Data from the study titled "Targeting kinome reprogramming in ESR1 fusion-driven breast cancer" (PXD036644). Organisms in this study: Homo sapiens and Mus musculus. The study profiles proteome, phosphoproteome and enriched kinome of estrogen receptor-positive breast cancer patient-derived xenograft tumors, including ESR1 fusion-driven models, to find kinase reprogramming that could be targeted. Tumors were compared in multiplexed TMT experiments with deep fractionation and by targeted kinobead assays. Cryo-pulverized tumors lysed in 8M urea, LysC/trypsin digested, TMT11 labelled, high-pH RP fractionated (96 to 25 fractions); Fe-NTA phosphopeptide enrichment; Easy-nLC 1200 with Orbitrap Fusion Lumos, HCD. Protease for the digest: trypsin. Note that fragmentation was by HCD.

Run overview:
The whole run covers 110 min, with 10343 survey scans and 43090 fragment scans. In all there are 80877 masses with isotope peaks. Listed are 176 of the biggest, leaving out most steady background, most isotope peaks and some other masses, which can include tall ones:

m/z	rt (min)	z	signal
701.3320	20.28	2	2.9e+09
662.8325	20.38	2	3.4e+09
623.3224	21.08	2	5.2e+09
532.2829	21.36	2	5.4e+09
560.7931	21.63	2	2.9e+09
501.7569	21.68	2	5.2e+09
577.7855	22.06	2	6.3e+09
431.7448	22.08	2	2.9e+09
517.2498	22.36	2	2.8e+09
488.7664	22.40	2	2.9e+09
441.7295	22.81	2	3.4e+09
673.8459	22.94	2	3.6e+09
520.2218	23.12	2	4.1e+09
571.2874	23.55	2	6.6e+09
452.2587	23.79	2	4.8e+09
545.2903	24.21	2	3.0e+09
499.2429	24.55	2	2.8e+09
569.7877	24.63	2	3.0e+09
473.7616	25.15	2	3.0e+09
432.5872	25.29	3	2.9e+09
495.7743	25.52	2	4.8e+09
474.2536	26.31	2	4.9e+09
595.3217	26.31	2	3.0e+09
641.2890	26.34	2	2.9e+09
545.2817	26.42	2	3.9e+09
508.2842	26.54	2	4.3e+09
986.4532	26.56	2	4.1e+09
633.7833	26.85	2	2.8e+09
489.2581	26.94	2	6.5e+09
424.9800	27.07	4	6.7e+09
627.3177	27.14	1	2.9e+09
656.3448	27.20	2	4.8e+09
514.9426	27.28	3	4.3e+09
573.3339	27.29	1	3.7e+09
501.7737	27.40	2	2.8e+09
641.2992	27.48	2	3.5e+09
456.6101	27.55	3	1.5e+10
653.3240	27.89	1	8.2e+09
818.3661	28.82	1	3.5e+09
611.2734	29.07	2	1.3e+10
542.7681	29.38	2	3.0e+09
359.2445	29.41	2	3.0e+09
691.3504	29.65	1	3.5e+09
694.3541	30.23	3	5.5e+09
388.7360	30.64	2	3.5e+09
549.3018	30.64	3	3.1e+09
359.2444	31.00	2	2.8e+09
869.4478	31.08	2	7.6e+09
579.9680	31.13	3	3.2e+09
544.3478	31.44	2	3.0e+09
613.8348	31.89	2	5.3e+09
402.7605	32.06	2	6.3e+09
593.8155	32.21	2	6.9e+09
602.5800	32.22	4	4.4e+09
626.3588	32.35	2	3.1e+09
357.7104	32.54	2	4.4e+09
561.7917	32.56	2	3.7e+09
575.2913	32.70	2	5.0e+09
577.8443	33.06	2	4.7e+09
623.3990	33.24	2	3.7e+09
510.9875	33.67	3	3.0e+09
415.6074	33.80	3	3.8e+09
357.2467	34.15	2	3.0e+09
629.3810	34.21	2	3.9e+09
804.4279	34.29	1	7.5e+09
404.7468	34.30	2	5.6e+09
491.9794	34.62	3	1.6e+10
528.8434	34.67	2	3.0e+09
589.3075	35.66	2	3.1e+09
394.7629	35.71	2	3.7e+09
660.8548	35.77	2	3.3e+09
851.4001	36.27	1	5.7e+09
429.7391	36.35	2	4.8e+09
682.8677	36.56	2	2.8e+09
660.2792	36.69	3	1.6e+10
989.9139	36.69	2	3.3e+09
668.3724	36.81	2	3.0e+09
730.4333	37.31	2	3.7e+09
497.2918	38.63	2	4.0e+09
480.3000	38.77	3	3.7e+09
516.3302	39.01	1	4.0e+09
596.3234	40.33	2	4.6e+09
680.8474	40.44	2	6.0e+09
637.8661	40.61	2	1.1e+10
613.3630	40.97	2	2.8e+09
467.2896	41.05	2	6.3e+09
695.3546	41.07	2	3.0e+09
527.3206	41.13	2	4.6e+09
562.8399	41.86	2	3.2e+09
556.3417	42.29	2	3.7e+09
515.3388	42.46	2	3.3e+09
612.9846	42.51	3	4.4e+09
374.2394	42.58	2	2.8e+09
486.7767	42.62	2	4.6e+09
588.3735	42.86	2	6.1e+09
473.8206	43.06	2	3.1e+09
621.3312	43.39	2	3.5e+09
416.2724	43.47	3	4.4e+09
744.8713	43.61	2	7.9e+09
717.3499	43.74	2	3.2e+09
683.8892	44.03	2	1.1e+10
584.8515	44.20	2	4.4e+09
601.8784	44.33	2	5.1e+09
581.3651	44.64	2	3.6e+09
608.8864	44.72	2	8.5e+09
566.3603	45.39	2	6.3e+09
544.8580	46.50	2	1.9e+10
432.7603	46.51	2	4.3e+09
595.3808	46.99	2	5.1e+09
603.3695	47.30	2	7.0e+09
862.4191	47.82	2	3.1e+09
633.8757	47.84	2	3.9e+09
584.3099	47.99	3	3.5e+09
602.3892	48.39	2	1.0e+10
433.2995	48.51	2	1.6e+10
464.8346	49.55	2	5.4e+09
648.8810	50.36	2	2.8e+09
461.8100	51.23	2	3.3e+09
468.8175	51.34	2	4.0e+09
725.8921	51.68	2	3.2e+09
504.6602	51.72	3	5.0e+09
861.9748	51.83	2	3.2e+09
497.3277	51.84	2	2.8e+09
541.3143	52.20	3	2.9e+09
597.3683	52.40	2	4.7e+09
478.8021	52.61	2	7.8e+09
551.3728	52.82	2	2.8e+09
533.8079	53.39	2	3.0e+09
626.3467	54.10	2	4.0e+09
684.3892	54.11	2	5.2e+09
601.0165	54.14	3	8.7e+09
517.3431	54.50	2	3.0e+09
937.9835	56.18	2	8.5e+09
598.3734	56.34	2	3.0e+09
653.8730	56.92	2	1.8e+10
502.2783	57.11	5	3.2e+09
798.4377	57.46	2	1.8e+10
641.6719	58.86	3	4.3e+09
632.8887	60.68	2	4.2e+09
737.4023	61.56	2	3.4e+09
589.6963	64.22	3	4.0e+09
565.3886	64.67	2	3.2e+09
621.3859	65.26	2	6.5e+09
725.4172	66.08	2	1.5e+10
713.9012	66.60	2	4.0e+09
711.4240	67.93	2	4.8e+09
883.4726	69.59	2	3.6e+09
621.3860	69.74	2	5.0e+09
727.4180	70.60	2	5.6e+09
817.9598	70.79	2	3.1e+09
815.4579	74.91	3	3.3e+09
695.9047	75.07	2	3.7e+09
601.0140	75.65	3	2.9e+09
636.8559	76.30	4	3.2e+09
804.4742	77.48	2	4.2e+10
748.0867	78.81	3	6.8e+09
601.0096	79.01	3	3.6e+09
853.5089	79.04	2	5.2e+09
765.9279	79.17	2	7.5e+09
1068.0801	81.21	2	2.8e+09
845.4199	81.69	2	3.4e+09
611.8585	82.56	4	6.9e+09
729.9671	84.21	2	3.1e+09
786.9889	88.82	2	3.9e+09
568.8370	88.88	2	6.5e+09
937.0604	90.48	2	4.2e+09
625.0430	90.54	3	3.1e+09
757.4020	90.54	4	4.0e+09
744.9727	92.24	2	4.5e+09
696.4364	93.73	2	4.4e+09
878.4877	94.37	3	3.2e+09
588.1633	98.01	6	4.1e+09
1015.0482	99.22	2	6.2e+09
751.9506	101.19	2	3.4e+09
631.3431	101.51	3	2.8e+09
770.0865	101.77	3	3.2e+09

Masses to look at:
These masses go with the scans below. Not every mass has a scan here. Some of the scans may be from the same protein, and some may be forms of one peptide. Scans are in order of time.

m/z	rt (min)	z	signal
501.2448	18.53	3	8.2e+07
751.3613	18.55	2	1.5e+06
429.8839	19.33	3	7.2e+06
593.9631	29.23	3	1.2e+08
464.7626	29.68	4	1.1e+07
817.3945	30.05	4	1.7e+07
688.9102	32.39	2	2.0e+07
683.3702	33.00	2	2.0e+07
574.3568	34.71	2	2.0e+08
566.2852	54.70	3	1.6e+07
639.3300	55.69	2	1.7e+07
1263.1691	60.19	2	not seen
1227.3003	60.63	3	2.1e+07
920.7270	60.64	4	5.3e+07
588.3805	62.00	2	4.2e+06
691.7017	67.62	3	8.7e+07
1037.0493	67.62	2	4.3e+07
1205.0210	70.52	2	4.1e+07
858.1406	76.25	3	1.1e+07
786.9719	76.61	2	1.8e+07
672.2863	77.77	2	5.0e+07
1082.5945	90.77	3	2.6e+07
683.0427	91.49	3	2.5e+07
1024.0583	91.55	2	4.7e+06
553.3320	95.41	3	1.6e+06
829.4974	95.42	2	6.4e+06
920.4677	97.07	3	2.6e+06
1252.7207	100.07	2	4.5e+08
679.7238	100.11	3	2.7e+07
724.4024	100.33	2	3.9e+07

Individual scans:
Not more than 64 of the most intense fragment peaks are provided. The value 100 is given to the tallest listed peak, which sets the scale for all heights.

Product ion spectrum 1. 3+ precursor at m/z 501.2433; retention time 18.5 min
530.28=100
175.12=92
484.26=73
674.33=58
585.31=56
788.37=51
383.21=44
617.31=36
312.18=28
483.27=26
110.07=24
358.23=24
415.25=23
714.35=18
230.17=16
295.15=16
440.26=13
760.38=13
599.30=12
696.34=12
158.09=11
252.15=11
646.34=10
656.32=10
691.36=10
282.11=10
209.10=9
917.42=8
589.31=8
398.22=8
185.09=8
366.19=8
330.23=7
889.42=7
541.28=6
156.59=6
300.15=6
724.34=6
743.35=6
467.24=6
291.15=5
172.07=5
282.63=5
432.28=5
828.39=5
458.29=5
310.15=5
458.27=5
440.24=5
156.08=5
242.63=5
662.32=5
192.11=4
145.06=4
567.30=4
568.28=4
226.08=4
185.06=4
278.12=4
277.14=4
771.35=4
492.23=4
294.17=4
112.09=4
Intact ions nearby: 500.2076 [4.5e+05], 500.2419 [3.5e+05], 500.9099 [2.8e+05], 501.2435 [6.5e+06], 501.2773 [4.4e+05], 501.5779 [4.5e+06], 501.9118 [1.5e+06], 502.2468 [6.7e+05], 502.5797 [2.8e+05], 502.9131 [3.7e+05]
Annotated peaks: 110.07 Imm-H; 112.09 Imm-R-NH3; 145.06 int(SG); 156.59 y2++; 158.09 y1-NH3+; 172.07 int(GN); 175.12 y1+; 192.11 y3++; 209.10 int(AH); 230.17 whole tag; 242.63 y4++; 294.17 y2-H2O+; 295.15 y2-NH3+; 310.15 int(TAH); 312.18 y2+; 330.23 a1+; 358.23 b1+; 366.19 y3-NH3+; 383.21 y3+; 398.22 b2-NH3+; 415.25 b2+; 467.24 y4-NH3+; 484.26 y4+; 530.28 b3+; 567.30 y5-H2O+; 568.28 y5-NH3+; 585.31 y5+; 589.31 a4+; 599.30 b4-H2O+; 617.31 b4+; 646.34 a5+; 656.32 b5-H2O+; 674.33 b5+; 696.34 y6-H2O+; 714.35 y6+; 760.38 a6+; 771.35 b6-NH3+; 788.37 b6+; 828.39 y7+; 889.42 a7+; 917.42 b7+
Candidates:
  [+229.1629]-QGDSGNETTAHR [99%]
Source protein: CKLF-like MARVEL transmembrane domain-containing protein 3 (Cmtm3, Q99LJ5, Mus musculus)

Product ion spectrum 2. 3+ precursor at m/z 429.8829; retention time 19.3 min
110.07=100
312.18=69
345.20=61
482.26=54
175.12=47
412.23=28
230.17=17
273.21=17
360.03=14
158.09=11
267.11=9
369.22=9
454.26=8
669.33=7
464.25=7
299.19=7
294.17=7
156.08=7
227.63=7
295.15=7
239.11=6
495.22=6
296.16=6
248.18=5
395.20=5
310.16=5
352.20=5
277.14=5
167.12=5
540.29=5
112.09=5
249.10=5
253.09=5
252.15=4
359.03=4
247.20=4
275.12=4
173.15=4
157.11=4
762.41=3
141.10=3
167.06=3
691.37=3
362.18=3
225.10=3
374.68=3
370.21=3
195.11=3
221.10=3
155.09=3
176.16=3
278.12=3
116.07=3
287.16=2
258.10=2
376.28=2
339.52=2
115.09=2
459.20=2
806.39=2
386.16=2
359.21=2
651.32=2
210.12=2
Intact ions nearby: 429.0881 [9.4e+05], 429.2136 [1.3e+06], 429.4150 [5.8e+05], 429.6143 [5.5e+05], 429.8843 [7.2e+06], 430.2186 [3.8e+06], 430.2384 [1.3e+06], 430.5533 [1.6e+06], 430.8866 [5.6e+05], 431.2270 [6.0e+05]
Annotated peaks: 110.07 Imm-H; 112.09 Imm-R-NH3; 157.11 y1-H2O+; 158.09 y1-NH3+; 175.12 y1+; 225.10 int(DH-CO); 230.17 whole tag; 239.11 int(HE-CO); 249.10 int(HE-H2O); 253.09 int(DH); 267.11 int(HE); 275.12 int(HH); 294.17 y2-H2O+; 295.15 y2-NH3+; 310.16 b3++; 312.18 y2+; 345.20 b1+; 374.68 b4++; 454.26 a2+; 464.25 b2-H2O+; 482.26 b2+; 495.22 int(HELD); 540.29 y4+; 651.32 y5-H2O+; 669.33 y5+; 806.39 y6+
Candidates:
  [+229.1629]-N[+0.9840]HHELDHR [99%]
Source protein: Transducin-like enhancer protein 3 (TLE3, Q04726, Homo sapiens)

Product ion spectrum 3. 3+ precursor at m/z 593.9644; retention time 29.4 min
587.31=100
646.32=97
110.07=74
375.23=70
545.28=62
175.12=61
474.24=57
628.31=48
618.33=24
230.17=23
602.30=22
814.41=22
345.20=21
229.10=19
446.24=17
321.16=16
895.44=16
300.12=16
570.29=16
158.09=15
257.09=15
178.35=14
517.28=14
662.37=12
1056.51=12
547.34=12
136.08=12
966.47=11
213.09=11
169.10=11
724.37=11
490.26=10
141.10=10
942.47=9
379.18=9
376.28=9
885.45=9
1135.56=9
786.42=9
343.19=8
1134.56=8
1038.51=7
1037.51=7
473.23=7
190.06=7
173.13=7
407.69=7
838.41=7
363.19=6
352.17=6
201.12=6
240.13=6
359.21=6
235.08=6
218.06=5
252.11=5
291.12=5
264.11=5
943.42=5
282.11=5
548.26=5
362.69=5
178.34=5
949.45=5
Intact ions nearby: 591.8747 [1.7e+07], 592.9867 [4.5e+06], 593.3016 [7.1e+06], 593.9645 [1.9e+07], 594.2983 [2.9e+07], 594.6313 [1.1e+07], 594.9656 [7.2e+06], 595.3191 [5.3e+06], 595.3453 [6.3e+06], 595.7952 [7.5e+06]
Annotated peaks: 110.07 Imm-H; 141.10 int(PA-CO); 158.09 y1-NH3+; 169.10 int(PA); 173.13 int(SL-CO); 175.12 y1+; 201.12 int(SL); 213.09 int(PD); 230.17 whole tag; 240.13 int(PAA); 252.11 int(NH); 282.11 int(PDS-H2O); 300.12 int(PDS); 345.20 b1+; 362.69 y6++; 375.23 y3+; 446.24 a2+; 473.23 y4-NH3+; 474.24 b2+; 490.26 y4+; 517.28 a3+; 545.28 b3+; 548.26 int(PAAGNH); 570.29 y5-NH3+; 587.31 y5+; 618.33 a4+; 628.31 b4-H2O+; 646.32 b4+; 724.37 y6+; 786.42 a6+; 814.41 b6+; 838.41 y7+; 885.45 b7+; 895.44 y8+; 942.47 b8+; 949.45 y9-NH3+; 966.47 y9+; 1037.51 y10+; 1038.51 b9-H2O+; 1056.51 b9+; 1134.56 y11+; 1135.56 y11+ isotope
Candidates:
  [+229.1629]-DEATPAAGNHPDSLR [99%]
Source protein: Torsin-1A-interacting protein 1 (Tor1aip1, Q921T2, Mus musculus)

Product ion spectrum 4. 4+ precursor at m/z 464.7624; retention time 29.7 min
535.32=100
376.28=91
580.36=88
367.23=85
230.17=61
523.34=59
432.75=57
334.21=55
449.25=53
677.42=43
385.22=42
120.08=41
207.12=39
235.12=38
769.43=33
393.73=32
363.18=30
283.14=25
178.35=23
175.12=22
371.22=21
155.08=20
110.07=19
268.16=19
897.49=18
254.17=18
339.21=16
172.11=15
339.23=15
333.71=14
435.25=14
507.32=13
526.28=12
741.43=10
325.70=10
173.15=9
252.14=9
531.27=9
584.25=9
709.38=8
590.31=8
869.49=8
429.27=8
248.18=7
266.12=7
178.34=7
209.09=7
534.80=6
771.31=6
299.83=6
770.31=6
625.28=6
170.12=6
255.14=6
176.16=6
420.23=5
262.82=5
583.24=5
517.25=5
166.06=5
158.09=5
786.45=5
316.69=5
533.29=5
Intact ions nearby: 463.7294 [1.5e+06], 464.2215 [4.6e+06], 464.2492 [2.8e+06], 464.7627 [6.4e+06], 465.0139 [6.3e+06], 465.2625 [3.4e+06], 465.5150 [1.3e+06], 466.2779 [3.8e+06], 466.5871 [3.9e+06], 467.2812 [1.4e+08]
Annotated peaks: 110.07 Imm-H; 120.08 Imm-F; 155.08 int(PG); 207.12 int(PH-CO); 230.17 whole tag; 235.12 int(PH); 266.12 int(HQ); 268.16 b3++; 283.14 int(QPG); 299.83 b6+++; 316.69 b4++; 339.21 y4++; 339.23 a1+; 363.18 int(PHQ); 367.23 b1+; 376.28 y1+; 385.22 b5++; 449.25 b6++; 507.32 a3+; 517.25 int(PHQPG); 523.34 y2+; 526.28 b8++; 531.27 int(PAPHQ); 535.32 b3+; 580.36 y3+; 590.31 b9++; 677.42 y4+; 741.43 a5+; 769.43 b5+; 869.49 a6+; 897.49 b6+
Candidates:
  [+229.1629]-HPAPHQPGQPGFK[+229.1629] [99%]
Source protein: Transducin-like enhancer protein 3 (TLE3, Q04726, Homo sapiens)

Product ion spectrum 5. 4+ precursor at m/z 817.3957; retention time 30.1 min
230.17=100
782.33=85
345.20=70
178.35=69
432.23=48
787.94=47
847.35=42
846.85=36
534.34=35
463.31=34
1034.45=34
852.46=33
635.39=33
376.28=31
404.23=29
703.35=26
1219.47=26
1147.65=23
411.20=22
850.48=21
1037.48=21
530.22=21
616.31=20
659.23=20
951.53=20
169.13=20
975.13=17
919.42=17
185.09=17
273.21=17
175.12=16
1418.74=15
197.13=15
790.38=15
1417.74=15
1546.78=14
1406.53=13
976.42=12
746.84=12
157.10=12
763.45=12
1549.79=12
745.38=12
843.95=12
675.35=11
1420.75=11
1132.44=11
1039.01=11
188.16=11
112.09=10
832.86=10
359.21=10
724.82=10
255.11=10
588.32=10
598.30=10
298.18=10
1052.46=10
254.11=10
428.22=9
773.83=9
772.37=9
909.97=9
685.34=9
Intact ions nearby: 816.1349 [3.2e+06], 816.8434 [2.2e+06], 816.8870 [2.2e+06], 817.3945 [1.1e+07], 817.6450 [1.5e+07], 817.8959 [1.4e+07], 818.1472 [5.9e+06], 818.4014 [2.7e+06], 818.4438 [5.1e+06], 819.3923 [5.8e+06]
Annotated peaks: 112.09 Imm-R-NH3; 157.10 int(SP-CO); 169.13 int(PV-CO); 185.09 int(SP); 197.13 int(PV); 230.17 whole tag; 298.18 int(PVT); 345.20 b1+; 376.28 y1+; 404.23 a2+; 428.22 int(PSSR); 432.23 b2+; 463.31 y2+; 530.22 int(EDRE); 534.34 y3+; 588.32 a4+; 598.30 b4-H2O+; 616.31 b4+; 635.39 y4+; 675.35 a5+; 685.34 b5-H2O+; 703.35 b5+; 724.82 b11++; 763.45 y5+; 772.37 b6-H2O+; 782.33 b12++; 787.94 y13++; 790.38 b6+; 846.85 b13++; 847.35 b13++ isotope; 850.48 y6+; 852.46 y14++; 909.97 y15++; 919.42 b7+; 951.53 y7+; 1034.45 b8+; 1039.01 y17++; 1147.65 y9+
Candidates:
  [+229.1629]-DSPSSSEDREEDEPSSRPVTSQTASK[+229.1629] [99%]
Source protein: Torsin-1A-interacting protein 1 (Tor1aip1, Q921T2, Mus musculus)

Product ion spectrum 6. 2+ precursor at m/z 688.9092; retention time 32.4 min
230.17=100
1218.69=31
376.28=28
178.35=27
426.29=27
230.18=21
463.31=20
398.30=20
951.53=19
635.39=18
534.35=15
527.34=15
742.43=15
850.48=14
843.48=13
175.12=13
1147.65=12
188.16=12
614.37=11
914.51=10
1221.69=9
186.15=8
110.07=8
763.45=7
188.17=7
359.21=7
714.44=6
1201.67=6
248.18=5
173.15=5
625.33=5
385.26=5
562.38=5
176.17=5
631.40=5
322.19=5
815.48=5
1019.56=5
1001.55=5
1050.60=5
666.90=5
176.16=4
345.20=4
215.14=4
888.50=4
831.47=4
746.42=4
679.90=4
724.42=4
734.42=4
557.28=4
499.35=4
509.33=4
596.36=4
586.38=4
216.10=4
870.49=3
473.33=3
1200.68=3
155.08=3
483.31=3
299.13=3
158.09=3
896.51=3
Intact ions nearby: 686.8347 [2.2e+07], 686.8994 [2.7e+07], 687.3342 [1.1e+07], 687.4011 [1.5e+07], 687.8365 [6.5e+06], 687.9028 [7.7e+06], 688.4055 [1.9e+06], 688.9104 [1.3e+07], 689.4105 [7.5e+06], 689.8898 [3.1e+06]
Compared with scan 5, this peptide measures about 1889.75 Da lighter. Shared peaks include that scan's y1+, y2+, y3+, y4+, y5+, y6+ and y7+.
Annotated peaks: 216.10 int(SQ); 230.17 whole tag; 376.28 y1+; 398.30 a2+; 426.29 b2+; 463.31 y2+; 499.35 a3+; 509.33 b3-H2O+; 527.34 b3+; 534.35 y3+; 586.38 a4+; 596.36 b4-H2O+; 614.37 b4+; 635.39 y4+; 679.90 prec-H2O++; 714.44 a5+; 724.42 b5-H2O+; 742.43 b5+; 746.42 y5-NH3+; 763.45 y5+; 815.48 a6+; 843.48 b6+; 850.48 y6+; 896.51 b7-H2O+; 914.51 b7+; 951.53 y7+; 1001.55 b8+; 1050.60 y8+
Candidates:
  [+229.1629]-PVTSQTASK[+229.1629] [99%]
Source protein: Torsin-1A-interacting protein 1 (Tor1aip1, Q921T2, Mus musculus)

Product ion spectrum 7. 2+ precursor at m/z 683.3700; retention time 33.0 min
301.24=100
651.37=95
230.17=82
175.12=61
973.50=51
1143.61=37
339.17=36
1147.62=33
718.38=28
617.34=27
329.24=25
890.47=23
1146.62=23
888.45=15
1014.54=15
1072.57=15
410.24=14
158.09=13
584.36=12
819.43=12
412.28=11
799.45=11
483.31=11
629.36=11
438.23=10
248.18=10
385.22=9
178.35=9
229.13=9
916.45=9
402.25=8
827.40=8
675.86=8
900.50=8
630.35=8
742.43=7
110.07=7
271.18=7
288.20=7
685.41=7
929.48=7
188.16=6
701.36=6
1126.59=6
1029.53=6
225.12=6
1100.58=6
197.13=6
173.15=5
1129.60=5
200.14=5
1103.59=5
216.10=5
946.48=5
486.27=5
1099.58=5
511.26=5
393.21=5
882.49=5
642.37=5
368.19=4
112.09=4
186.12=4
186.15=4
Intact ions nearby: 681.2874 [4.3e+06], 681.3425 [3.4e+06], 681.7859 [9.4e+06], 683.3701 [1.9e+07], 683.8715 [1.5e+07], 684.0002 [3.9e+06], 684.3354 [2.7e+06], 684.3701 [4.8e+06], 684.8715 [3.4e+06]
Annotated peaks: 112.09 Imm-R-NH3; 158.09 y1-NH3+; 175.12 y1+; 216.10 int(TGG); 230.17 whole tag; 271.18 y2-NH3+; 288.20 y2+; 301.24 a1+; 329.24 b1+; 385.22 y3-NH3+; 402.25 y3+; 412.28 b2-CH4SO+; 483.31 b3-CH4SO+; 486.27 y4-NH3+; 584.36 b4-CH4SO+; 617.34 y6+; 630.35 b4-H2O+; 651.37 prec-CH4SO++; 685.41 b5-CH4SO+; 701.36 y7-NH3+; 718.38 y7+; 742.43 b6-CH4SO+; 799.45 b7-CH4SO+; 819.43 y8+; 890.47 y9+; 900.50 b8-CH4SO+; 946.48 b8-H2O+; 973.50 y10-CH4SO+; 1014.54 b9-CH4SO+
Candidates:
  [+229.1629]-VM[+15.9949]ATTGGTNLR [99%]
Source protein: Probable ATP-dependent RNA helicase DDX6 (DDX6, P26196, Homo sapiens)

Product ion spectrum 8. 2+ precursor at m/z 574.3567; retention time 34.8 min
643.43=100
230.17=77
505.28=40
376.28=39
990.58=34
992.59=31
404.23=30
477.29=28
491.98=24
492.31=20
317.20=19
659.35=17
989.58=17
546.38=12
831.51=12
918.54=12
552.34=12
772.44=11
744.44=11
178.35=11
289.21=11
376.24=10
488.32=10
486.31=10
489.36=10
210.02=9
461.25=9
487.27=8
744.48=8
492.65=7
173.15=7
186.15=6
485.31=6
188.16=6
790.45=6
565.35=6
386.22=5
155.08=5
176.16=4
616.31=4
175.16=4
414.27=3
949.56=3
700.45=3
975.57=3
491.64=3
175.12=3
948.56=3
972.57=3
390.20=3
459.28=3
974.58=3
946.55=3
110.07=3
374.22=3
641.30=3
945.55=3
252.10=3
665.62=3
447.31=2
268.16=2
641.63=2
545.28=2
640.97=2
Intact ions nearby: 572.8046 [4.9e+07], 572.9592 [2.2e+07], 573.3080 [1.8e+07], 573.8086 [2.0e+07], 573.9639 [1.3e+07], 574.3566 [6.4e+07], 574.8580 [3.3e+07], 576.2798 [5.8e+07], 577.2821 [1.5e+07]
Annotated peaks: 155.08 int(PG); 230.17 whole tag; 268.16 int(PGL); 289.21 a1+; 317.20 b1+; 376.24 a2+; 376.28 y1+; 386.22 b2-H2O+; 404.23 b2+; 477.29 a3+; 487.27 b3-H2O+; 489.36 y2+; 505.28 b3+; 546.38 y3+; 565.35 prec-H2O++; 643.43 y4+; 659.35 b5+; 744.44 a6+; 744.48 y5+; 772.44 b6+; 831.51 y6+
Candidates:
  [+229.1629]-SSTPGLK[+229.1629] [99%]
Source protein: Transducin-like enhancer protein 3 (TLE3, Q04726, Homo sapiens)

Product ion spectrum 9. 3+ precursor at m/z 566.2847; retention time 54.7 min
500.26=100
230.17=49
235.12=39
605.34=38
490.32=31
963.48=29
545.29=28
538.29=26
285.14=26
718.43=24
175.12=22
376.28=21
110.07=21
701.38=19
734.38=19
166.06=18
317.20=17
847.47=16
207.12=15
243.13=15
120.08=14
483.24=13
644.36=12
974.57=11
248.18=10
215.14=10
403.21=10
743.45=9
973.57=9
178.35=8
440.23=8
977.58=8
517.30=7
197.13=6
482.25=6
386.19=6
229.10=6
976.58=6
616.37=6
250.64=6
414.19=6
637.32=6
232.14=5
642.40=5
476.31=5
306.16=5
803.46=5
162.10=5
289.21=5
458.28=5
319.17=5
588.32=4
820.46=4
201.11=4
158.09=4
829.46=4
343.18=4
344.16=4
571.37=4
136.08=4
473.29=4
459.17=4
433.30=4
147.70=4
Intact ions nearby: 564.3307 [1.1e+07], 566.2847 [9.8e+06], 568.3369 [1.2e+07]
Annotated peaks: 110.07 Imm-H; 120.08 Imm-F; 158.09 y1-NH3+; 175.12 y1+; 201.11 int(PM-CO); 207.12 int(PH-CO); 229.10 int(PM); 230.17 whole tag; 235.12 int(PH); 250.64 y4++; 289.21 a1+; 306.16 y2+; 317.20 b1+; 319.17 y5++; 386.19 y3-NH3+; 403.21 y3+; 482.25 y4-H2O+; 483.24 y4-NH3+; 500.26 y4+; 517.30 a3+; 545.29 b3+; 616.37 a4+; 637.32 y5+; 644.36 b4+; 701.38 b5+; 734.38 y6+; 963.48 b7+
Candidates:
  [+229.1629]-SPMVGFDPHPPMR [99%]
Source protein: a variant or close relative of Transducin-like enhancer protein 3 (TLE3, Q04726, Homo sapiens)

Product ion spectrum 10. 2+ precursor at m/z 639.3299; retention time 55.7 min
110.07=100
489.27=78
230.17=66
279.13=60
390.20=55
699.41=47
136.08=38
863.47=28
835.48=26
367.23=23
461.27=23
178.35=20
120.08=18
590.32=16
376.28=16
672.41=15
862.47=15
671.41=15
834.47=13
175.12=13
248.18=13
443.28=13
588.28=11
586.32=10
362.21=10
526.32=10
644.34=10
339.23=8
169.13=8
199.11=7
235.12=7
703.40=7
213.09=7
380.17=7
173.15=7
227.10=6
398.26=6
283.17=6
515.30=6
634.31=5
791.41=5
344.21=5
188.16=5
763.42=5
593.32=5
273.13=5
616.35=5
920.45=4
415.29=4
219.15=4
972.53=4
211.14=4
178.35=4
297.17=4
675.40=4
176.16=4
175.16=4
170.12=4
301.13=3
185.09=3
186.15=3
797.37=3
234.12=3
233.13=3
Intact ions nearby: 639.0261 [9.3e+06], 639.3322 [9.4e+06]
Annotated peaks: nothing assigned
Candidates: unidentified

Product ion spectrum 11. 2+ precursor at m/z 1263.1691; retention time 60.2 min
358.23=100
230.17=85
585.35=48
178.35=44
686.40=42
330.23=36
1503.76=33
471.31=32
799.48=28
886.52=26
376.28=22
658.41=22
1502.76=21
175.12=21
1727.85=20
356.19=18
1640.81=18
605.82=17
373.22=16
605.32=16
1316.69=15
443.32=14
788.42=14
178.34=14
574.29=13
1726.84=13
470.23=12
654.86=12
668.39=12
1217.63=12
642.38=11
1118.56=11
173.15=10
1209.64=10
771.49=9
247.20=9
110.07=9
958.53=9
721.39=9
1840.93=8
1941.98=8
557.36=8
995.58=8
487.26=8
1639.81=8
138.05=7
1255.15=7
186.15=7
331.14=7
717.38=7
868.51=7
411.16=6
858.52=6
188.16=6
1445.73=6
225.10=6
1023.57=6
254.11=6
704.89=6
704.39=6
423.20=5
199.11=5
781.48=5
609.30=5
Annotated peaks: 110.07 Imm-H; 175.12 y1+; 199.11 int(PT); 225.10 int(SH); 230.17 whole tag; 330.23 a1+; 331.14 int(VC[+57.0215]A); 356.19 y3-NH3+; 358.23 b1+; 373.22 y3+; 411.16 int(SHGE); 423.20 int(HGEV); 443.32 a2+; 470.23 y4-NH3+; 471.31 b2+; 487.26 y4+; 557.36 a3+; 574.29 y5+; 585.35 b3+; 654.86 b10++; 658.41 a4+; 668.39 b4-H2O+; 686.40 b4+; 704.39 b11++; 704.89 b11++ isotope; 771.49 a5+; 781.48 b5-H2O+; 788.42 y7+; 799.48 b5+; 858.52 a6+; 868.51 b6-H2O+; 886.52 b6+; 958.53 y9+; 995.58 a7+; 1023.57 b7+; 1118.56 y10+; 1209.64 b9+; 1217.63 y11+; 1316.69 y12+; 1445.73 y13+; 1502.76 y14+; 1503.76 y14+ isotope; 1639.81 y15+; 1726.84 y16+; 1727.85 y16+ isotope
Candidates:
  [+229.1629]-QINTLSHGEVVC[+57.0215]AVTISNPTR [99%]
Source protein: Transducin-like enhancer protein 3 (TLE3, Q04726, Homo sapiens)

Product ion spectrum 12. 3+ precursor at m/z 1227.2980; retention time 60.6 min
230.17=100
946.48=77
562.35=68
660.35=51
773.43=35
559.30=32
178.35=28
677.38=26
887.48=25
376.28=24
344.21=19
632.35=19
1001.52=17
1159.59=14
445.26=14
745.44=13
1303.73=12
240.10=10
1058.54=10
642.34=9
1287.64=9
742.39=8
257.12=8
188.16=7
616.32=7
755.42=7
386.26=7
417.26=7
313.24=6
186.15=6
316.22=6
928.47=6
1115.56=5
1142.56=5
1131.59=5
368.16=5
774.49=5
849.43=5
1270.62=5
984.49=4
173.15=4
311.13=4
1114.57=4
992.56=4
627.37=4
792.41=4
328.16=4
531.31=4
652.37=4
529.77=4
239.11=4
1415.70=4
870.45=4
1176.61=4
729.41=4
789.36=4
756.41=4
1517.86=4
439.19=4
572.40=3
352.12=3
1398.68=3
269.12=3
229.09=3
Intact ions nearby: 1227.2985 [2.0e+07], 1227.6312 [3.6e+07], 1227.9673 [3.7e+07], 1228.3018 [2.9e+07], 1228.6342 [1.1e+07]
Annotated peaks: 229.09 int(NN); 230.17 whole tag; 257.12 int(QQ); 316.22 a1+; 328.16 int(QQA); 344.21 b1+; 376.28 y1+; 417.26 a2+; 445.26 b2+; 531.31 a3+; 559.30 b3+; 562.35 y2+; 572.40 int(TIK[+229.1629]); 627.37 int(K[+229.1629]PGD); 632.35 a4+; 642.34 b4-H2O+; 652.37 y7++; 660.35 b4+; 677.38 y3+; 745.44 a5+; 755.42 b5-H2O+; 756.41 b5-NH3+; 773.43 b5+; 792.41 y4+; 849.43 y5+; 870.45 b6-NH3+; 887.48 b6+; 928.47 y6-H2O+; 946.48 y6+; 984.49 b7-NH3+; 1001.52 b7+; 1058.54 b8+; 1131.59 a9+; 1142.56 b9-NH3+; 1159.59 b9+; 1270.62 b10-NH3+; 1287.64 b10+; 1303.73 y7+; 1398.68 b11-NH3+; 1415.70 b11+; 1517.86 y9+
Candidates:
  [+229.1629]-NTNTINNGTQQQAQSMTTTIK[+229.1629]PGDDWK[+229.1629] [99%]
Source protein: Probable ATP-dependent RNA helicase DDX6 (DDX6, P26196, Homo sapiens)

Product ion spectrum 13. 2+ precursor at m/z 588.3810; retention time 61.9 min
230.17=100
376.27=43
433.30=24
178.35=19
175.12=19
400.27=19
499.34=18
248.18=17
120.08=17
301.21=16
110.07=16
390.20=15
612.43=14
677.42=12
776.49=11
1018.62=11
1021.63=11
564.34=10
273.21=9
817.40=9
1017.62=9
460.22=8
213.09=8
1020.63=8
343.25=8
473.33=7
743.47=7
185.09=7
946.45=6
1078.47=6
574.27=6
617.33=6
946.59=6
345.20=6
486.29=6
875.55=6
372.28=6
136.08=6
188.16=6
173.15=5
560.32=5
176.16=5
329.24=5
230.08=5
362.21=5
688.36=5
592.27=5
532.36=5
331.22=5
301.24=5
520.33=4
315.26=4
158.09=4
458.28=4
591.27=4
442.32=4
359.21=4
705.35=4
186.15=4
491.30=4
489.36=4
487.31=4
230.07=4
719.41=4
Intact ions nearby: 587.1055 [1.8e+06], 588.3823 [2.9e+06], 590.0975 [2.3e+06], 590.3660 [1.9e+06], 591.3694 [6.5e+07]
Annotated peaks: 230.17 whole tag; 273.21 a1+; 301.21 b1+; 372.28 a2+; 376.27 y1+; 400.27 b2+; 433.30 y2+; 499.34 b3+; 564.34 y3+; 612.43 b4+; 677.42 y4+; 743.47 b5+; 776.49 y5+; 875.55 y6+
Candidates:
  [+229.1629]-AVVLMGK[+229.1629] [99%]
Source protein: Large ribosomal subunit protein uL10 (RPLP0, P05388, Homo sapiens)

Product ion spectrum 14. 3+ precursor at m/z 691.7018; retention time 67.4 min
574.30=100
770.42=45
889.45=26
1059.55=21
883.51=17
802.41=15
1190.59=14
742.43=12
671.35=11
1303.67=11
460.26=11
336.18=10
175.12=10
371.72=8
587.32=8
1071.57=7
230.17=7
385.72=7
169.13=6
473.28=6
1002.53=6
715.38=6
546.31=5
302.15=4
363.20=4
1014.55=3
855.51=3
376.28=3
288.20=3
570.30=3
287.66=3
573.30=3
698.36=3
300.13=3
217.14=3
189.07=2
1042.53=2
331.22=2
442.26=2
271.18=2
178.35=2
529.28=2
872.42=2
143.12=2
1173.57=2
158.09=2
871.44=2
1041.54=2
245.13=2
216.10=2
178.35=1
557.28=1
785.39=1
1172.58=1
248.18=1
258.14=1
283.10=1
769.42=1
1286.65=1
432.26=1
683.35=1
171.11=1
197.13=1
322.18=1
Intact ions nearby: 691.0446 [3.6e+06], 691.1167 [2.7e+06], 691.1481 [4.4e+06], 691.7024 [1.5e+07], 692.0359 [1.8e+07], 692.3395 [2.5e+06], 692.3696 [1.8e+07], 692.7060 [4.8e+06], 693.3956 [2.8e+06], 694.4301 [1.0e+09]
Annotated peaks: 143.12 int(GL-CO); 158.09 y1-NH3+; 169.13 int(PV-CO); 171.11 int(GL); 175.12 y1+; 189.07 int(MG); 197.13 int(PV); 216.10 int(SQ); 217.14 int(IM-CO); 230.17 whole tag; 245.13 int(IM); 258.14 int(GLS); 271.18 y2-NH3+; 288.20 y2+; 300.13 int(QNG); 302.15 int(IMG); 331.22 b1+; 432.26 a2+; 460.26 b2+; 473.28 y4+; 546.31 a3+; 557.28 b3-NH3+; 570.30 y5-NH3+; 574.30 b3+; 587.32 y5+; 671.35 b4+; 698.36 y6-NH3+; 715.38 y6+; 742.43 a5+; 770.42 b5+; 785.39 y7-NH3+; 802.41 y7+; 855.51 a6+; 871.44 y8-H2O+; 872.42 y8-NH3+; 883.51 b6+; 889.45 y8+; 1002.53 y9+; 1014.55 b7+; 1041.54 y10-H2O+; 1042.53 y10-NH3+; 1059.55 y10+; 1071.57 b8+; 1172.58 y11-H2O+; 1173.57 y11-NH3+; 1190.59 y11+; 1286.65 y12-NH3+; 1303.67 y12+
Candidates:
  [+229.1629]-TENPVIMGLSSQNGQLR [99%]
Source protein: Probable ATP-dependent RNA helicase DDX6 (DDX6, P26196, Homo sapiens)

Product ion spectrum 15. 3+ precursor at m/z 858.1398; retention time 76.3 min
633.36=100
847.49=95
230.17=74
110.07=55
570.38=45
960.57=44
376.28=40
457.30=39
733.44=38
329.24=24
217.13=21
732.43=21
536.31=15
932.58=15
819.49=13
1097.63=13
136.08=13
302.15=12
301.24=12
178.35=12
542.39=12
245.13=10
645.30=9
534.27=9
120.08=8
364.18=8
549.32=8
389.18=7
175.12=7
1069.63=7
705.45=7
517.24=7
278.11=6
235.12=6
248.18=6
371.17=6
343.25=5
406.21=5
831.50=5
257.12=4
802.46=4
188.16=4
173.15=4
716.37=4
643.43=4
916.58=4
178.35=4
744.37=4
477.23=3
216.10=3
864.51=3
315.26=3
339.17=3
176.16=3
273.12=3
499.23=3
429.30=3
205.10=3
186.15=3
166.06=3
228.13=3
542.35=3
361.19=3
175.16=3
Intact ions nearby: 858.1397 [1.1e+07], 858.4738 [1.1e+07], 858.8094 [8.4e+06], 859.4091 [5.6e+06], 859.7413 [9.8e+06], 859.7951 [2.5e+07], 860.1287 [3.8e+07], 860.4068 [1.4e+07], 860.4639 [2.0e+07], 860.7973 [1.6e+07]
Annotated peaks: 110.07 Imm-H; 120.08 Imm-F; 136.08 Imm-Y; 205.10 int(FG); 216.10 int(SQ); 217.13 int(PF-CO); 228.13 int(NL); 230.17 whole tag; 235.12 int(HP); 245.13 int(PF); 257.12 int(QQ); 273.12 int(GSQ); 278.11 int(YN); 301.24 a1+; 302.15 int(PFG); 329.24 b1+; 376.28 y1+; 389.18 int(PFGS); 429.30 a2+; 457.30 b2+; 517.24 int(PFGSQ); 536.31 y2+; 542.39 a3+; 549.32 b7++; 570.38 b3+; 633.36 y3+; 645.30 int(PFGSQQ); 705.45 a4+; 732.43 y4+; 733.44 b4+; 819.49 a5+; 831.50 y5+; 847.49 b5+; 932.58 a6+; 960.57 b6+; 1069.63 a7+; 1097.63 b7+
Candidates:
  [+229.1629]-VQLYNLHPFGSQQVVPC[+57.0215]K[+229.1629] [99%]
Source protein: BLOC-2 complex member HPS3 (HPS3, Q969F9, Homo sapiens)

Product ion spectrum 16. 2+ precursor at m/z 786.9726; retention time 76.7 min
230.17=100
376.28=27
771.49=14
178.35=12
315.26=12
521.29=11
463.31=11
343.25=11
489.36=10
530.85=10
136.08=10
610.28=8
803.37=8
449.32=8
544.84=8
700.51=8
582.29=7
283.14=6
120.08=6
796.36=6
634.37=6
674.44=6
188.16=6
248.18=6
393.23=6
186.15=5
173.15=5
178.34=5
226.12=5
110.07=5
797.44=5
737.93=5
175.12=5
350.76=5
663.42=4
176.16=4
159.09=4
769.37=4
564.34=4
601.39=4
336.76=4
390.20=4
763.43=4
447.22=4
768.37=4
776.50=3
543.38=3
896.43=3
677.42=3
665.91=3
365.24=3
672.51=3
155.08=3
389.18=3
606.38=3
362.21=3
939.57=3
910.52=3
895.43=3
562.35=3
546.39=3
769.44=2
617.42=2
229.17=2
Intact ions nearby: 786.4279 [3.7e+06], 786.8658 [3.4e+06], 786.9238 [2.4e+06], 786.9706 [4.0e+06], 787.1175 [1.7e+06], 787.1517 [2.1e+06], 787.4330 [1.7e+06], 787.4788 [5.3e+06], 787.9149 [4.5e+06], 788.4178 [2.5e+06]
Annotated peaks: 136.08 Imm-Y; 230.17 whole tag; 365.24 a1+; 376.28 y1+; 393.23 b1+; 489.36 y2+; 521.29 b2+; 606.38 a3+; 634.37 b3+; 663.42 y4+; 769.44 a4+; 776.50 y5+; 797.44 b4+; 910.52 b5+; 939.57 y6+
Candidates:
  [+229.1629]-YQLYLSSLK[+229.1629] [99%]
Source protein: BLOC-2 complex member HPS3 (HPS3, Q969F9, Homo sapiens)

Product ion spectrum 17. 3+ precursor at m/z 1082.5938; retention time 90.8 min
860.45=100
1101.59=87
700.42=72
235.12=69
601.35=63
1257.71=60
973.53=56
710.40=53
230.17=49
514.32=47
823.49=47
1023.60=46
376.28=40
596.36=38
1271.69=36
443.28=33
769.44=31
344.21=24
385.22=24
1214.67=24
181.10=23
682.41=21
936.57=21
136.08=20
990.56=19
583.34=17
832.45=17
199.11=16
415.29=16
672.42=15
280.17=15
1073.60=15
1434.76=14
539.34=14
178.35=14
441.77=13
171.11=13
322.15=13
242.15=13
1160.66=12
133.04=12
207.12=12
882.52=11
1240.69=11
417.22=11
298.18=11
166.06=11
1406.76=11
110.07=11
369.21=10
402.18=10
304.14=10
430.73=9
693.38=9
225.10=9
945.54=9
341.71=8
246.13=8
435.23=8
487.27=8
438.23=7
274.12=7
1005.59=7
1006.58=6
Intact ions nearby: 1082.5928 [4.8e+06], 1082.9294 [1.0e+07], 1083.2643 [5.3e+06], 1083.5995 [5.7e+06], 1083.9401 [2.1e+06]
Annotated peaks: 110.07 Imm-H; 133.04 Imm-C(cam); 136.08 Imm-Y; 171.11 int(VA); 181.10 int(PT-H2O); 199.11 int(PT); 207.12 int(PH-CO); 225.10 int(HS); 230.17 whole tag; 235.12 int(PH); 242.15 int(LQ); 246.13 int(C[+57.0215]L-CO); 274.12 int(C[+57.0215]L); 280.17 int(PTV-H2O); 298.18 int(PTV); 304.14 int(PHS-H2O); 322.15 int(PHS); 344.21 b1+; 369.21 int(PTVA); 376.28 y1+; 402.18 int(C[+57.0215]LQ); 415.29 a2+; 435.23 int(PHSI); 443.28 b2+; 514.32 b3+; 539.34 y2+; 583.34 b4-H2O+; 596.36 y3+; 601.35 b4+; 672.42 a5+; 682.41 b5-H2O+; 693.38 y4-NH3+; 700.42 b5+; 710.40 y4+; 823.49 y5+; 832.45 a6+; 860.45 b6+; 936.57 y6+; 945.54 a7+; 973.53 b7+; 1005.59 y7-H2O+; 1006.58 y7-NH3+; 1023.60 y7+; 1073.60 a8+; 1101.59 b8+; 1160.66 y8+; 1214.67 b9+; 1240.69 y9-NH3+; 1257.71 y9+; 1271.69 b10+; 1406.76 a11+; 1434.76 b11+
Candidates:
  [+229.1629]-NVASVC[+57.0215]LQIGYPTVASVPHSIINGYK[+229.1629] [99%]
Source protein: Large ribosomal subunit protein uL10 (RPLP0, P05388, Homo sapiens)

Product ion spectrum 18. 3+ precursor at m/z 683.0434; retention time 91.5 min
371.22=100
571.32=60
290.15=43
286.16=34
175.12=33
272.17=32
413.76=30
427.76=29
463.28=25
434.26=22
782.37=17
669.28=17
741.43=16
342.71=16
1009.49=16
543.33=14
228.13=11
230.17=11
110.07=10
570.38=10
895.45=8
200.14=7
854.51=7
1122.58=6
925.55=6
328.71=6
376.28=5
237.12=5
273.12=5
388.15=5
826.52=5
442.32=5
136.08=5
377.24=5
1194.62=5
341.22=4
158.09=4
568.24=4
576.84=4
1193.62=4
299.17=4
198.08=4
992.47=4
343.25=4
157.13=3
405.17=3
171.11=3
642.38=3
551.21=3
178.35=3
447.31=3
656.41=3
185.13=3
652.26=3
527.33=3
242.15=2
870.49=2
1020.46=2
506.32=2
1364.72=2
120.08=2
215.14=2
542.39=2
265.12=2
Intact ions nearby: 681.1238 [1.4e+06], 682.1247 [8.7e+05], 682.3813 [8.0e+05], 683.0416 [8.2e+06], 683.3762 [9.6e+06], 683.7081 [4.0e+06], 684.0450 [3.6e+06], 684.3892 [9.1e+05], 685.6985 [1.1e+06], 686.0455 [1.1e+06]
Annotated peaks: 110.07 Imm-H; 120.08 Imm-F; 136.08 Imm-Y; 157.13 int(LA-CO); 158.09 y1-NH3+; 171.11 int(LG); 175.12 y1+; 185.13 int(LA); 200.14 int(IN-CO); 215.14 int(IT); 228.13 int(IN); 230.17 whole tag; 237.12 int(TY-CO); 242.15 int(GLA); 265.12 int(TY); 273.12 y2-NH3+; 286.16 b3++; 290.15 y2+; 299.17 int(AIN); 341.22 int(INL); 342.71 b4++; 371.22 b5++; 377.24 b1+; 388.15 y3-NH3+; 405.17 y3+; 427.76 b6++; 434.26 b2+; 463.28 b7++; 543.33 a3+; 551.21 y4-NH3+; 568.24 y4+; 571.32 b3+; 576.84 b9++; 652.26 y5-NH3+; 669.28 y5+; 741.43 b5+; 782.37 y6+; 826.52 a6+; 854.51 b6+; 870.49 b14-H2O++; 895.45 y7+; 925.55 b7+; 992.47 y8-NH3+; 1009.49 y8+; 1122.58 y9+; 1193.62 y10+; 1194.62 y10+ isotope
Candidates:
  [+229.1629]-FGHLGLAINLITYDDR [99%]
Source protein: Probable ATP-dependent RNA helicase DDX6 (DDX6, P26196, Homo sapiens)

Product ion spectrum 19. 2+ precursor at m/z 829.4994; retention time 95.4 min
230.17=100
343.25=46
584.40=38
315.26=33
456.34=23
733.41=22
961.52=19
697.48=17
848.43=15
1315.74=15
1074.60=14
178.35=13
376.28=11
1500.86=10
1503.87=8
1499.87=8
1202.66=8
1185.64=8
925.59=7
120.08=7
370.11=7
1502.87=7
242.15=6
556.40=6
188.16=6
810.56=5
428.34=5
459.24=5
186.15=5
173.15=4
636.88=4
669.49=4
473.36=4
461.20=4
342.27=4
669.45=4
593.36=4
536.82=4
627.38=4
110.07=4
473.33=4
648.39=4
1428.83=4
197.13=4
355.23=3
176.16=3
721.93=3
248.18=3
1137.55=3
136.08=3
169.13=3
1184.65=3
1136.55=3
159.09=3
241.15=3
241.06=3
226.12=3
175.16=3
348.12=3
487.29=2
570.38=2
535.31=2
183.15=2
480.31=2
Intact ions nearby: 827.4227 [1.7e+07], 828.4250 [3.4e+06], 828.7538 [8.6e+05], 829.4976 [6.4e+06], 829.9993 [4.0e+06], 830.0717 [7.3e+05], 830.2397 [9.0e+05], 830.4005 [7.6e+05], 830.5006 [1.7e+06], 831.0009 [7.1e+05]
Annotated peaks: 136.08 Imm-Y; 230.17 whole tag; 242.15 int(IQ); 315.26 a1+; 343.25 b1+; 355.23 int(IQL); 376.28 y1+; 428.34 a2+; 456.34 b2+; 473.33 y2+; 556.40 a3+; 584.40 b3+; 669.49 a4+; 697.48 b4+; 733.41 y4+; 810.56 b5+; 848.43 y5+; 925.59 b6+; 961.52 y6+; 1074.60 y7+; 1184.65 y8-H2O+; 1185.64 y8-NH3+; 1202.66 y8+; 1315.74 y9+
Candidates:
  [+229.1629]-IIQLLDD[-18.0106]YPK[+229.1629] [90%]
Source protein: Large ribosomal subunit protein uL10 (RPLP0, P05388, Homo sapiens) (or a close relative)

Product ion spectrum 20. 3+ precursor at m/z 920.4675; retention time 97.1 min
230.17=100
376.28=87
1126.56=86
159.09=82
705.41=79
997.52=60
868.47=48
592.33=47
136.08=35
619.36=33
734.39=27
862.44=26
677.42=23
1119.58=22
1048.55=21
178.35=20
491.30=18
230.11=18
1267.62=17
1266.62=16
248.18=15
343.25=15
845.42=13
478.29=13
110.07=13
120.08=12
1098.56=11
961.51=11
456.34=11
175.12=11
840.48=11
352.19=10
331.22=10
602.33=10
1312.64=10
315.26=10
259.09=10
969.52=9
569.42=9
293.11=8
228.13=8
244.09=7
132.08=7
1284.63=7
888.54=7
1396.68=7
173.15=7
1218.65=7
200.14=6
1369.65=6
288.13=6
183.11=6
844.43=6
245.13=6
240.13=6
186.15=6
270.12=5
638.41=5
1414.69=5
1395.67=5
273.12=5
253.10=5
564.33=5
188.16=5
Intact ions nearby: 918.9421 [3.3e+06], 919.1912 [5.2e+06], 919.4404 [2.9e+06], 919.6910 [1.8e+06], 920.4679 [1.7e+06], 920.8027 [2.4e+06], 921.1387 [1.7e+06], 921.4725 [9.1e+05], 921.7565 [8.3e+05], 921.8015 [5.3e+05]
Annotated peaks: 120.08 Imm-F; 136.08 Imm-Y; 159.09 Imm-W; 200.14 int(NL-CO); 228.13 int(NL); 230.11 int(TQ); 230.17 whole tag; 244.09 int(QD); 259.09 int(EE); 270.12 int(WT-H2O); 288.13 int(WT); 293.11 int(YE); 331.22 b1+; 376.28 y1+; 478.29 b2+; 491.30 y2+; 564.33 a3+; 592.33 b3+; 602.33 y3-NH3+; 619.36 y3+; 677.42 a4+; 705.41 b4+; 734.39 y4+; 840.48 a5+; 844.43 y5-H2O+; 845.42 y5-NH3+; 862.44 y5+; 868.47 b5+; 961.51 y6+; 969.52 a6+; 997.52 b6+; 1048.55 y7+; 1098.56 a7+; 1119.58 y8+; 1126.56 b7+; 1218.65 y9+; 1312.64 b8+; 1395.67 b9-H2O+; 1396.68 b9-H2O+ isotope
Candidates:
  [+229.1629]-TFNLYEEWTQVASVQDQDK[+229.1629] [99%]
Source protein: Rho GTPase-activating protein 17 (ARHGAP17, Q68EM7, Homo sapiens)

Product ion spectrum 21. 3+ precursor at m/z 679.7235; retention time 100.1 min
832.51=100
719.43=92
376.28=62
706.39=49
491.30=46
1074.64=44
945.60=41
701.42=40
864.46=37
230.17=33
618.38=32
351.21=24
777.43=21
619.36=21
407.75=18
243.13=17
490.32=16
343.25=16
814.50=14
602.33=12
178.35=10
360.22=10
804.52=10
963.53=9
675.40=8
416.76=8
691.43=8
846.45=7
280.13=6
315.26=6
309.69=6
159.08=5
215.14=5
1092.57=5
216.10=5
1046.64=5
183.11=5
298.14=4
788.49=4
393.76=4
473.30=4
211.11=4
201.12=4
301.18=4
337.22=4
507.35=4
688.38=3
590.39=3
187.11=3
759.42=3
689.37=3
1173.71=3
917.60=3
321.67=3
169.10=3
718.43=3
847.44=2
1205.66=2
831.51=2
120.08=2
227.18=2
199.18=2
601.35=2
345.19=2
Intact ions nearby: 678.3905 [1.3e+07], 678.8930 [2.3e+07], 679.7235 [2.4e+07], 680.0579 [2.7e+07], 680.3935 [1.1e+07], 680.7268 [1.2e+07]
Annotated peaks: 120.08 Imm-F; 159.08 int(SA); 169.10 int(VS-H2O); 187.11 int(VS); 199.18 int(LL-CO); 215.14 int(TL); 216.10 int(SQ); 227.18 int(LL); 230.17 whole tag; 243.13 int(LE); 301.18 y3-H2O++; 315.26 a1+; 343.25 b1+; 345.19 y4-NH3++; 376.28 y1+; 490.32 b2+; 491.30 y2+; 590.39 a3+; 601.35 b3-NH3+; 602.33 y3-NH3+; 618.38 b3+; 619.36 y3+; 688.38 y4-H2O+; 689.37 y4-NH3+; 691.43 a4+; 701.42 b4-H2O+; 706.39 y4+; 719.43 b4+; 759.42 y5-H2O+; 777.43 y5+; 804.52 a5+; 814.50 b5-H2O+; 832.51 b5+; 846.45 y6-H2O+; 847.44 y6-NH3+; 864.46 y6+; 917.60 a6+; 945.60 b6+; 963.53 y7+; 1046.64 a7+; 1074.64 b7+; 1092.57 y8+; 1173.71 b8+; 1205.66 y9+
Candidates:
  [+229.1629]-IFQTLLEVSASQDK[+229.1629] [99%]
Source protein: DENN domain-containing protein 11 (DENND11, A4D1U4, Homo sapiens)

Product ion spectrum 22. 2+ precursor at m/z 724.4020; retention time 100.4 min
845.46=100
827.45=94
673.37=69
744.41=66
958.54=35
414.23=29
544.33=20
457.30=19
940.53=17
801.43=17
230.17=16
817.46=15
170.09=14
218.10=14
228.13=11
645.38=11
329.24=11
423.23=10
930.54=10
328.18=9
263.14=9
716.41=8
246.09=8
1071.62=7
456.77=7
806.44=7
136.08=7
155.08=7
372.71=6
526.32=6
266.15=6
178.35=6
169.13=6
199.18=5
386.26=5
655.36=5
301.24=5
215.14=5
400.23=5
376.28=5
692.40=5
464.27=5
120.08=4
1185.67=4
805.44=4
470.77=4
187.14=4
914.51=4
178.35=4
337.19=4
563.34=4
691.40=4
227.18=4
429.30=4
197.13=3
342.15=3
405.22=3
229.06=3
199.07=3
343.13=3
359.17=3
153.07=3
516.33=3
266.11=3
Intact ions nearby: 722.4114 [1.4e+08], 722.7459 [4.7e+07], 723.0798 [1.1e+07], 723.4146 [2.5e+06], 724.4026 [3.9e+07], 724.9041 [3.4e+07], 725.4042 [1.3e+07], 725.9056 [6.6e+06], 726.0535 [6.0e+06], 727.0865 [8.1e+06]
Annotated peaks: 187.14 int(TL-CO); 197.13 int(TL-H2O); 199.18 int(LL-CO); 215.14 int(TL); 218.10 int(NM-CO); 227.18 int(LL); 228.13 int(LN); 230.17 whole tag; 246.09 int(NM); 263.14 y2+; 301.24 a1+; 329.24 b1+; 359.17 y3-H2O+; 386.26 b2+; 429.30 a3+; 457.30 b3+; 516.33 a4+; 526.32 b4-H2O+; 544.33 b4+; 645.38 a5+; 655.36 b5-H2O+; 673.37 b5+; 716.41 a6+; 744.41 b6+; 817.46 a7+; 827.45 b7-H2O+; 845.46 b7+; 930.54 a8+; 940.53 b8-H2O+; 958.54 b8+; 1071.62 b9+; 1185.67 b10+
Candidates:
  [+229.1629]-VGASEATLLNML [99%]
Source protein: Large ribosomal subunit protein uL10 (RPLP0, P05388, Homo sapiens) (or a close relative)

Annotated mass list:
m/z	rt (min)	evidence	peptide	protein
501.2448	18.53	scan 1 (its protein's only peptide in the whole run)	[+229.1629]-QGDSGNETTAHR	Cmtm3 (rests on one peptide)
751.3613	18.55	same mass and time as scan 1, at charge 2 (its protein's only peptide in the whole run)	[+229.1629]-QGDSGNETTAHR	Cmtm3 (rests on one peptide)
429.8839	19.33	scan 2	[+229.1629]-N[+0.9840]HHELDHR	TLE3
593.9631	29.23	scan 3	[+229.1629]-DEATPAAGNHPDSLR	Tor1aip1
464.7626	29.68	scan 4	[+229.1629]-HPAPHQPGQPGFK[+229.1629]	TLE3
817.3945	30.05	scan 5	[+229.1629]-DSPSSSEDREEDEPSSRPVTSQTASK[+229.1629]	Tor1aip1
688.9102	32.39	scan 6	[+229.1629]-PVTSQTASK[+229.1629]	Tor1aip1
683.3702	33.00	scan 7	[+229.1629]-VM[+15.9949]ATTGGTNLR	DDX6
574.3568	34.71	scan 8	[+229.1629]-SSTPGLK[+229.1629]	TLE3
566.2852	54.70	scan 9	[+229.1629]-SPMVGFDPHPPMR	a variant or close relative of TLE3
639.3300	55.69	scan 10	not assigned	-
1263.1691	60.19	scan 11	[+229.1629]-QINTLSHGEVVC[+57.0215]AVTISNPTR	TLE3
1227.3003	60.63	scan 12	[+229.1629]-NTNTINNGTQQQAQSMTTTIK[+229.1629]PGDDWK[+229.1629]	DDX6
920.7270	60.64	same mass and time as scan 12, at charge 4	[+229.1629]-NTNTINNGTQQQAQSMTTTIK[+229.1629]PGDDWK[+229.1629]	DDX6
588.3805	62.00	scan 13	[+229.1629]-AVVLMGK[+229.1629]	RPLP0
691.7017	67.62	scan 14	[+229.1629]-TENPVIMGLSSQNGQLR	DDX6
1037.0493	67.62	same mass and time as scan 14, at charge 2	[+229.1629]-TENPVIMGLSSQNGQLR	DDX6
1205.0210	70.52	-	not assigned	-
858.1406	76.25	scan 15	[+229.1629]-VQLYNLHPFGSQQVVPC[+57.0215]K[+229.1629]	HPS3
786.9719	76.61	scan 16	[+229.1629]-YQLYLSSLK[+229.1629]	HPS3
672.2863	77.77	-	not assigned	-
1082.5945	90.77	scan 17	[+229.1629]-NVASVC[+57.0215]LQIGYPTVASVPHSIINGYK[+229.1629]	RPLP0
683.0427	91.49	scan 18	[+229.1629]-FGHLGLAINLITYDDR	DDX6
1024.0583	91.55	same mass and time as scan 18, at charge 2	[+229.1629]-FGHLGLAINLITYDDR	DDX6
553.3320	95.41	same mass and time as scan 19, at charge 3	[+229.1629]-IIQLLDD[-18.0106]YPK[+229.1629]	RPLP0 (or a close relative)
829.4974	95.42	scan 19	[+229.1629]-IIQLLDD[-18.0106]YPK[+229.1629]	RPLP0 (or a close relative)
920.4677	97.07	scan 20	[+229.1629]-TFNLYEEWTQVASVQDQDK[+229.1629]	ARHGAP17
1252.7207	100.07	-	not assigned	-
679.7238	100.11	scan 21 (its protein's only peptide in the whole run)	[+229.1629]-IFQTLLEVSASQDK[+229.1629]	DENND11 (rests on one peptide)
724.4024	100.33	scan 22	[+229.1629]-VGASEATLLNML	RPLP0 (or a close relative)

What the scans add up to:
- Scans 2, 4, 8, 9 and 11: 5 peptides of Transducin-like enhancer protein 3 (TLE3, Q04726, Homo sapiens) or of its close relatives.
- Scans 3, 5 and 6: 3 peptides of Torsin-1A-interacting protein 1 (Tor1aip1, Q921T2, Mus musculus). These scans cover residues 150-175 and 260-274 of its 595 residues.
- Scans 7, 12, 14 and 18: 4 peptides of Probable ATP-dependent RNA helicase DDX6 (DDX6, P26196, Homo sapiens). These scans cover residues 6-22, 47-73, 196-206 and 428-443 of its 483 residues.
- Scans 13, 17, 19 and 22: 4 peptides of Large ribosomal subunit protein uL10 (RPLP0, P05388, Homo sapiens). These scans cover residues 17-26, 51-57, 167-178 and 221-246 of its 317 residues. 2 of the peptides could also come from a close relative.
- Scans 15 and 16: 2 peptides of BLOC-2 complex member HPS3 (HPS3, Q969F9, Homo sapiens). These scans cover residues 2-19 and 954-962 of its 1004 residues.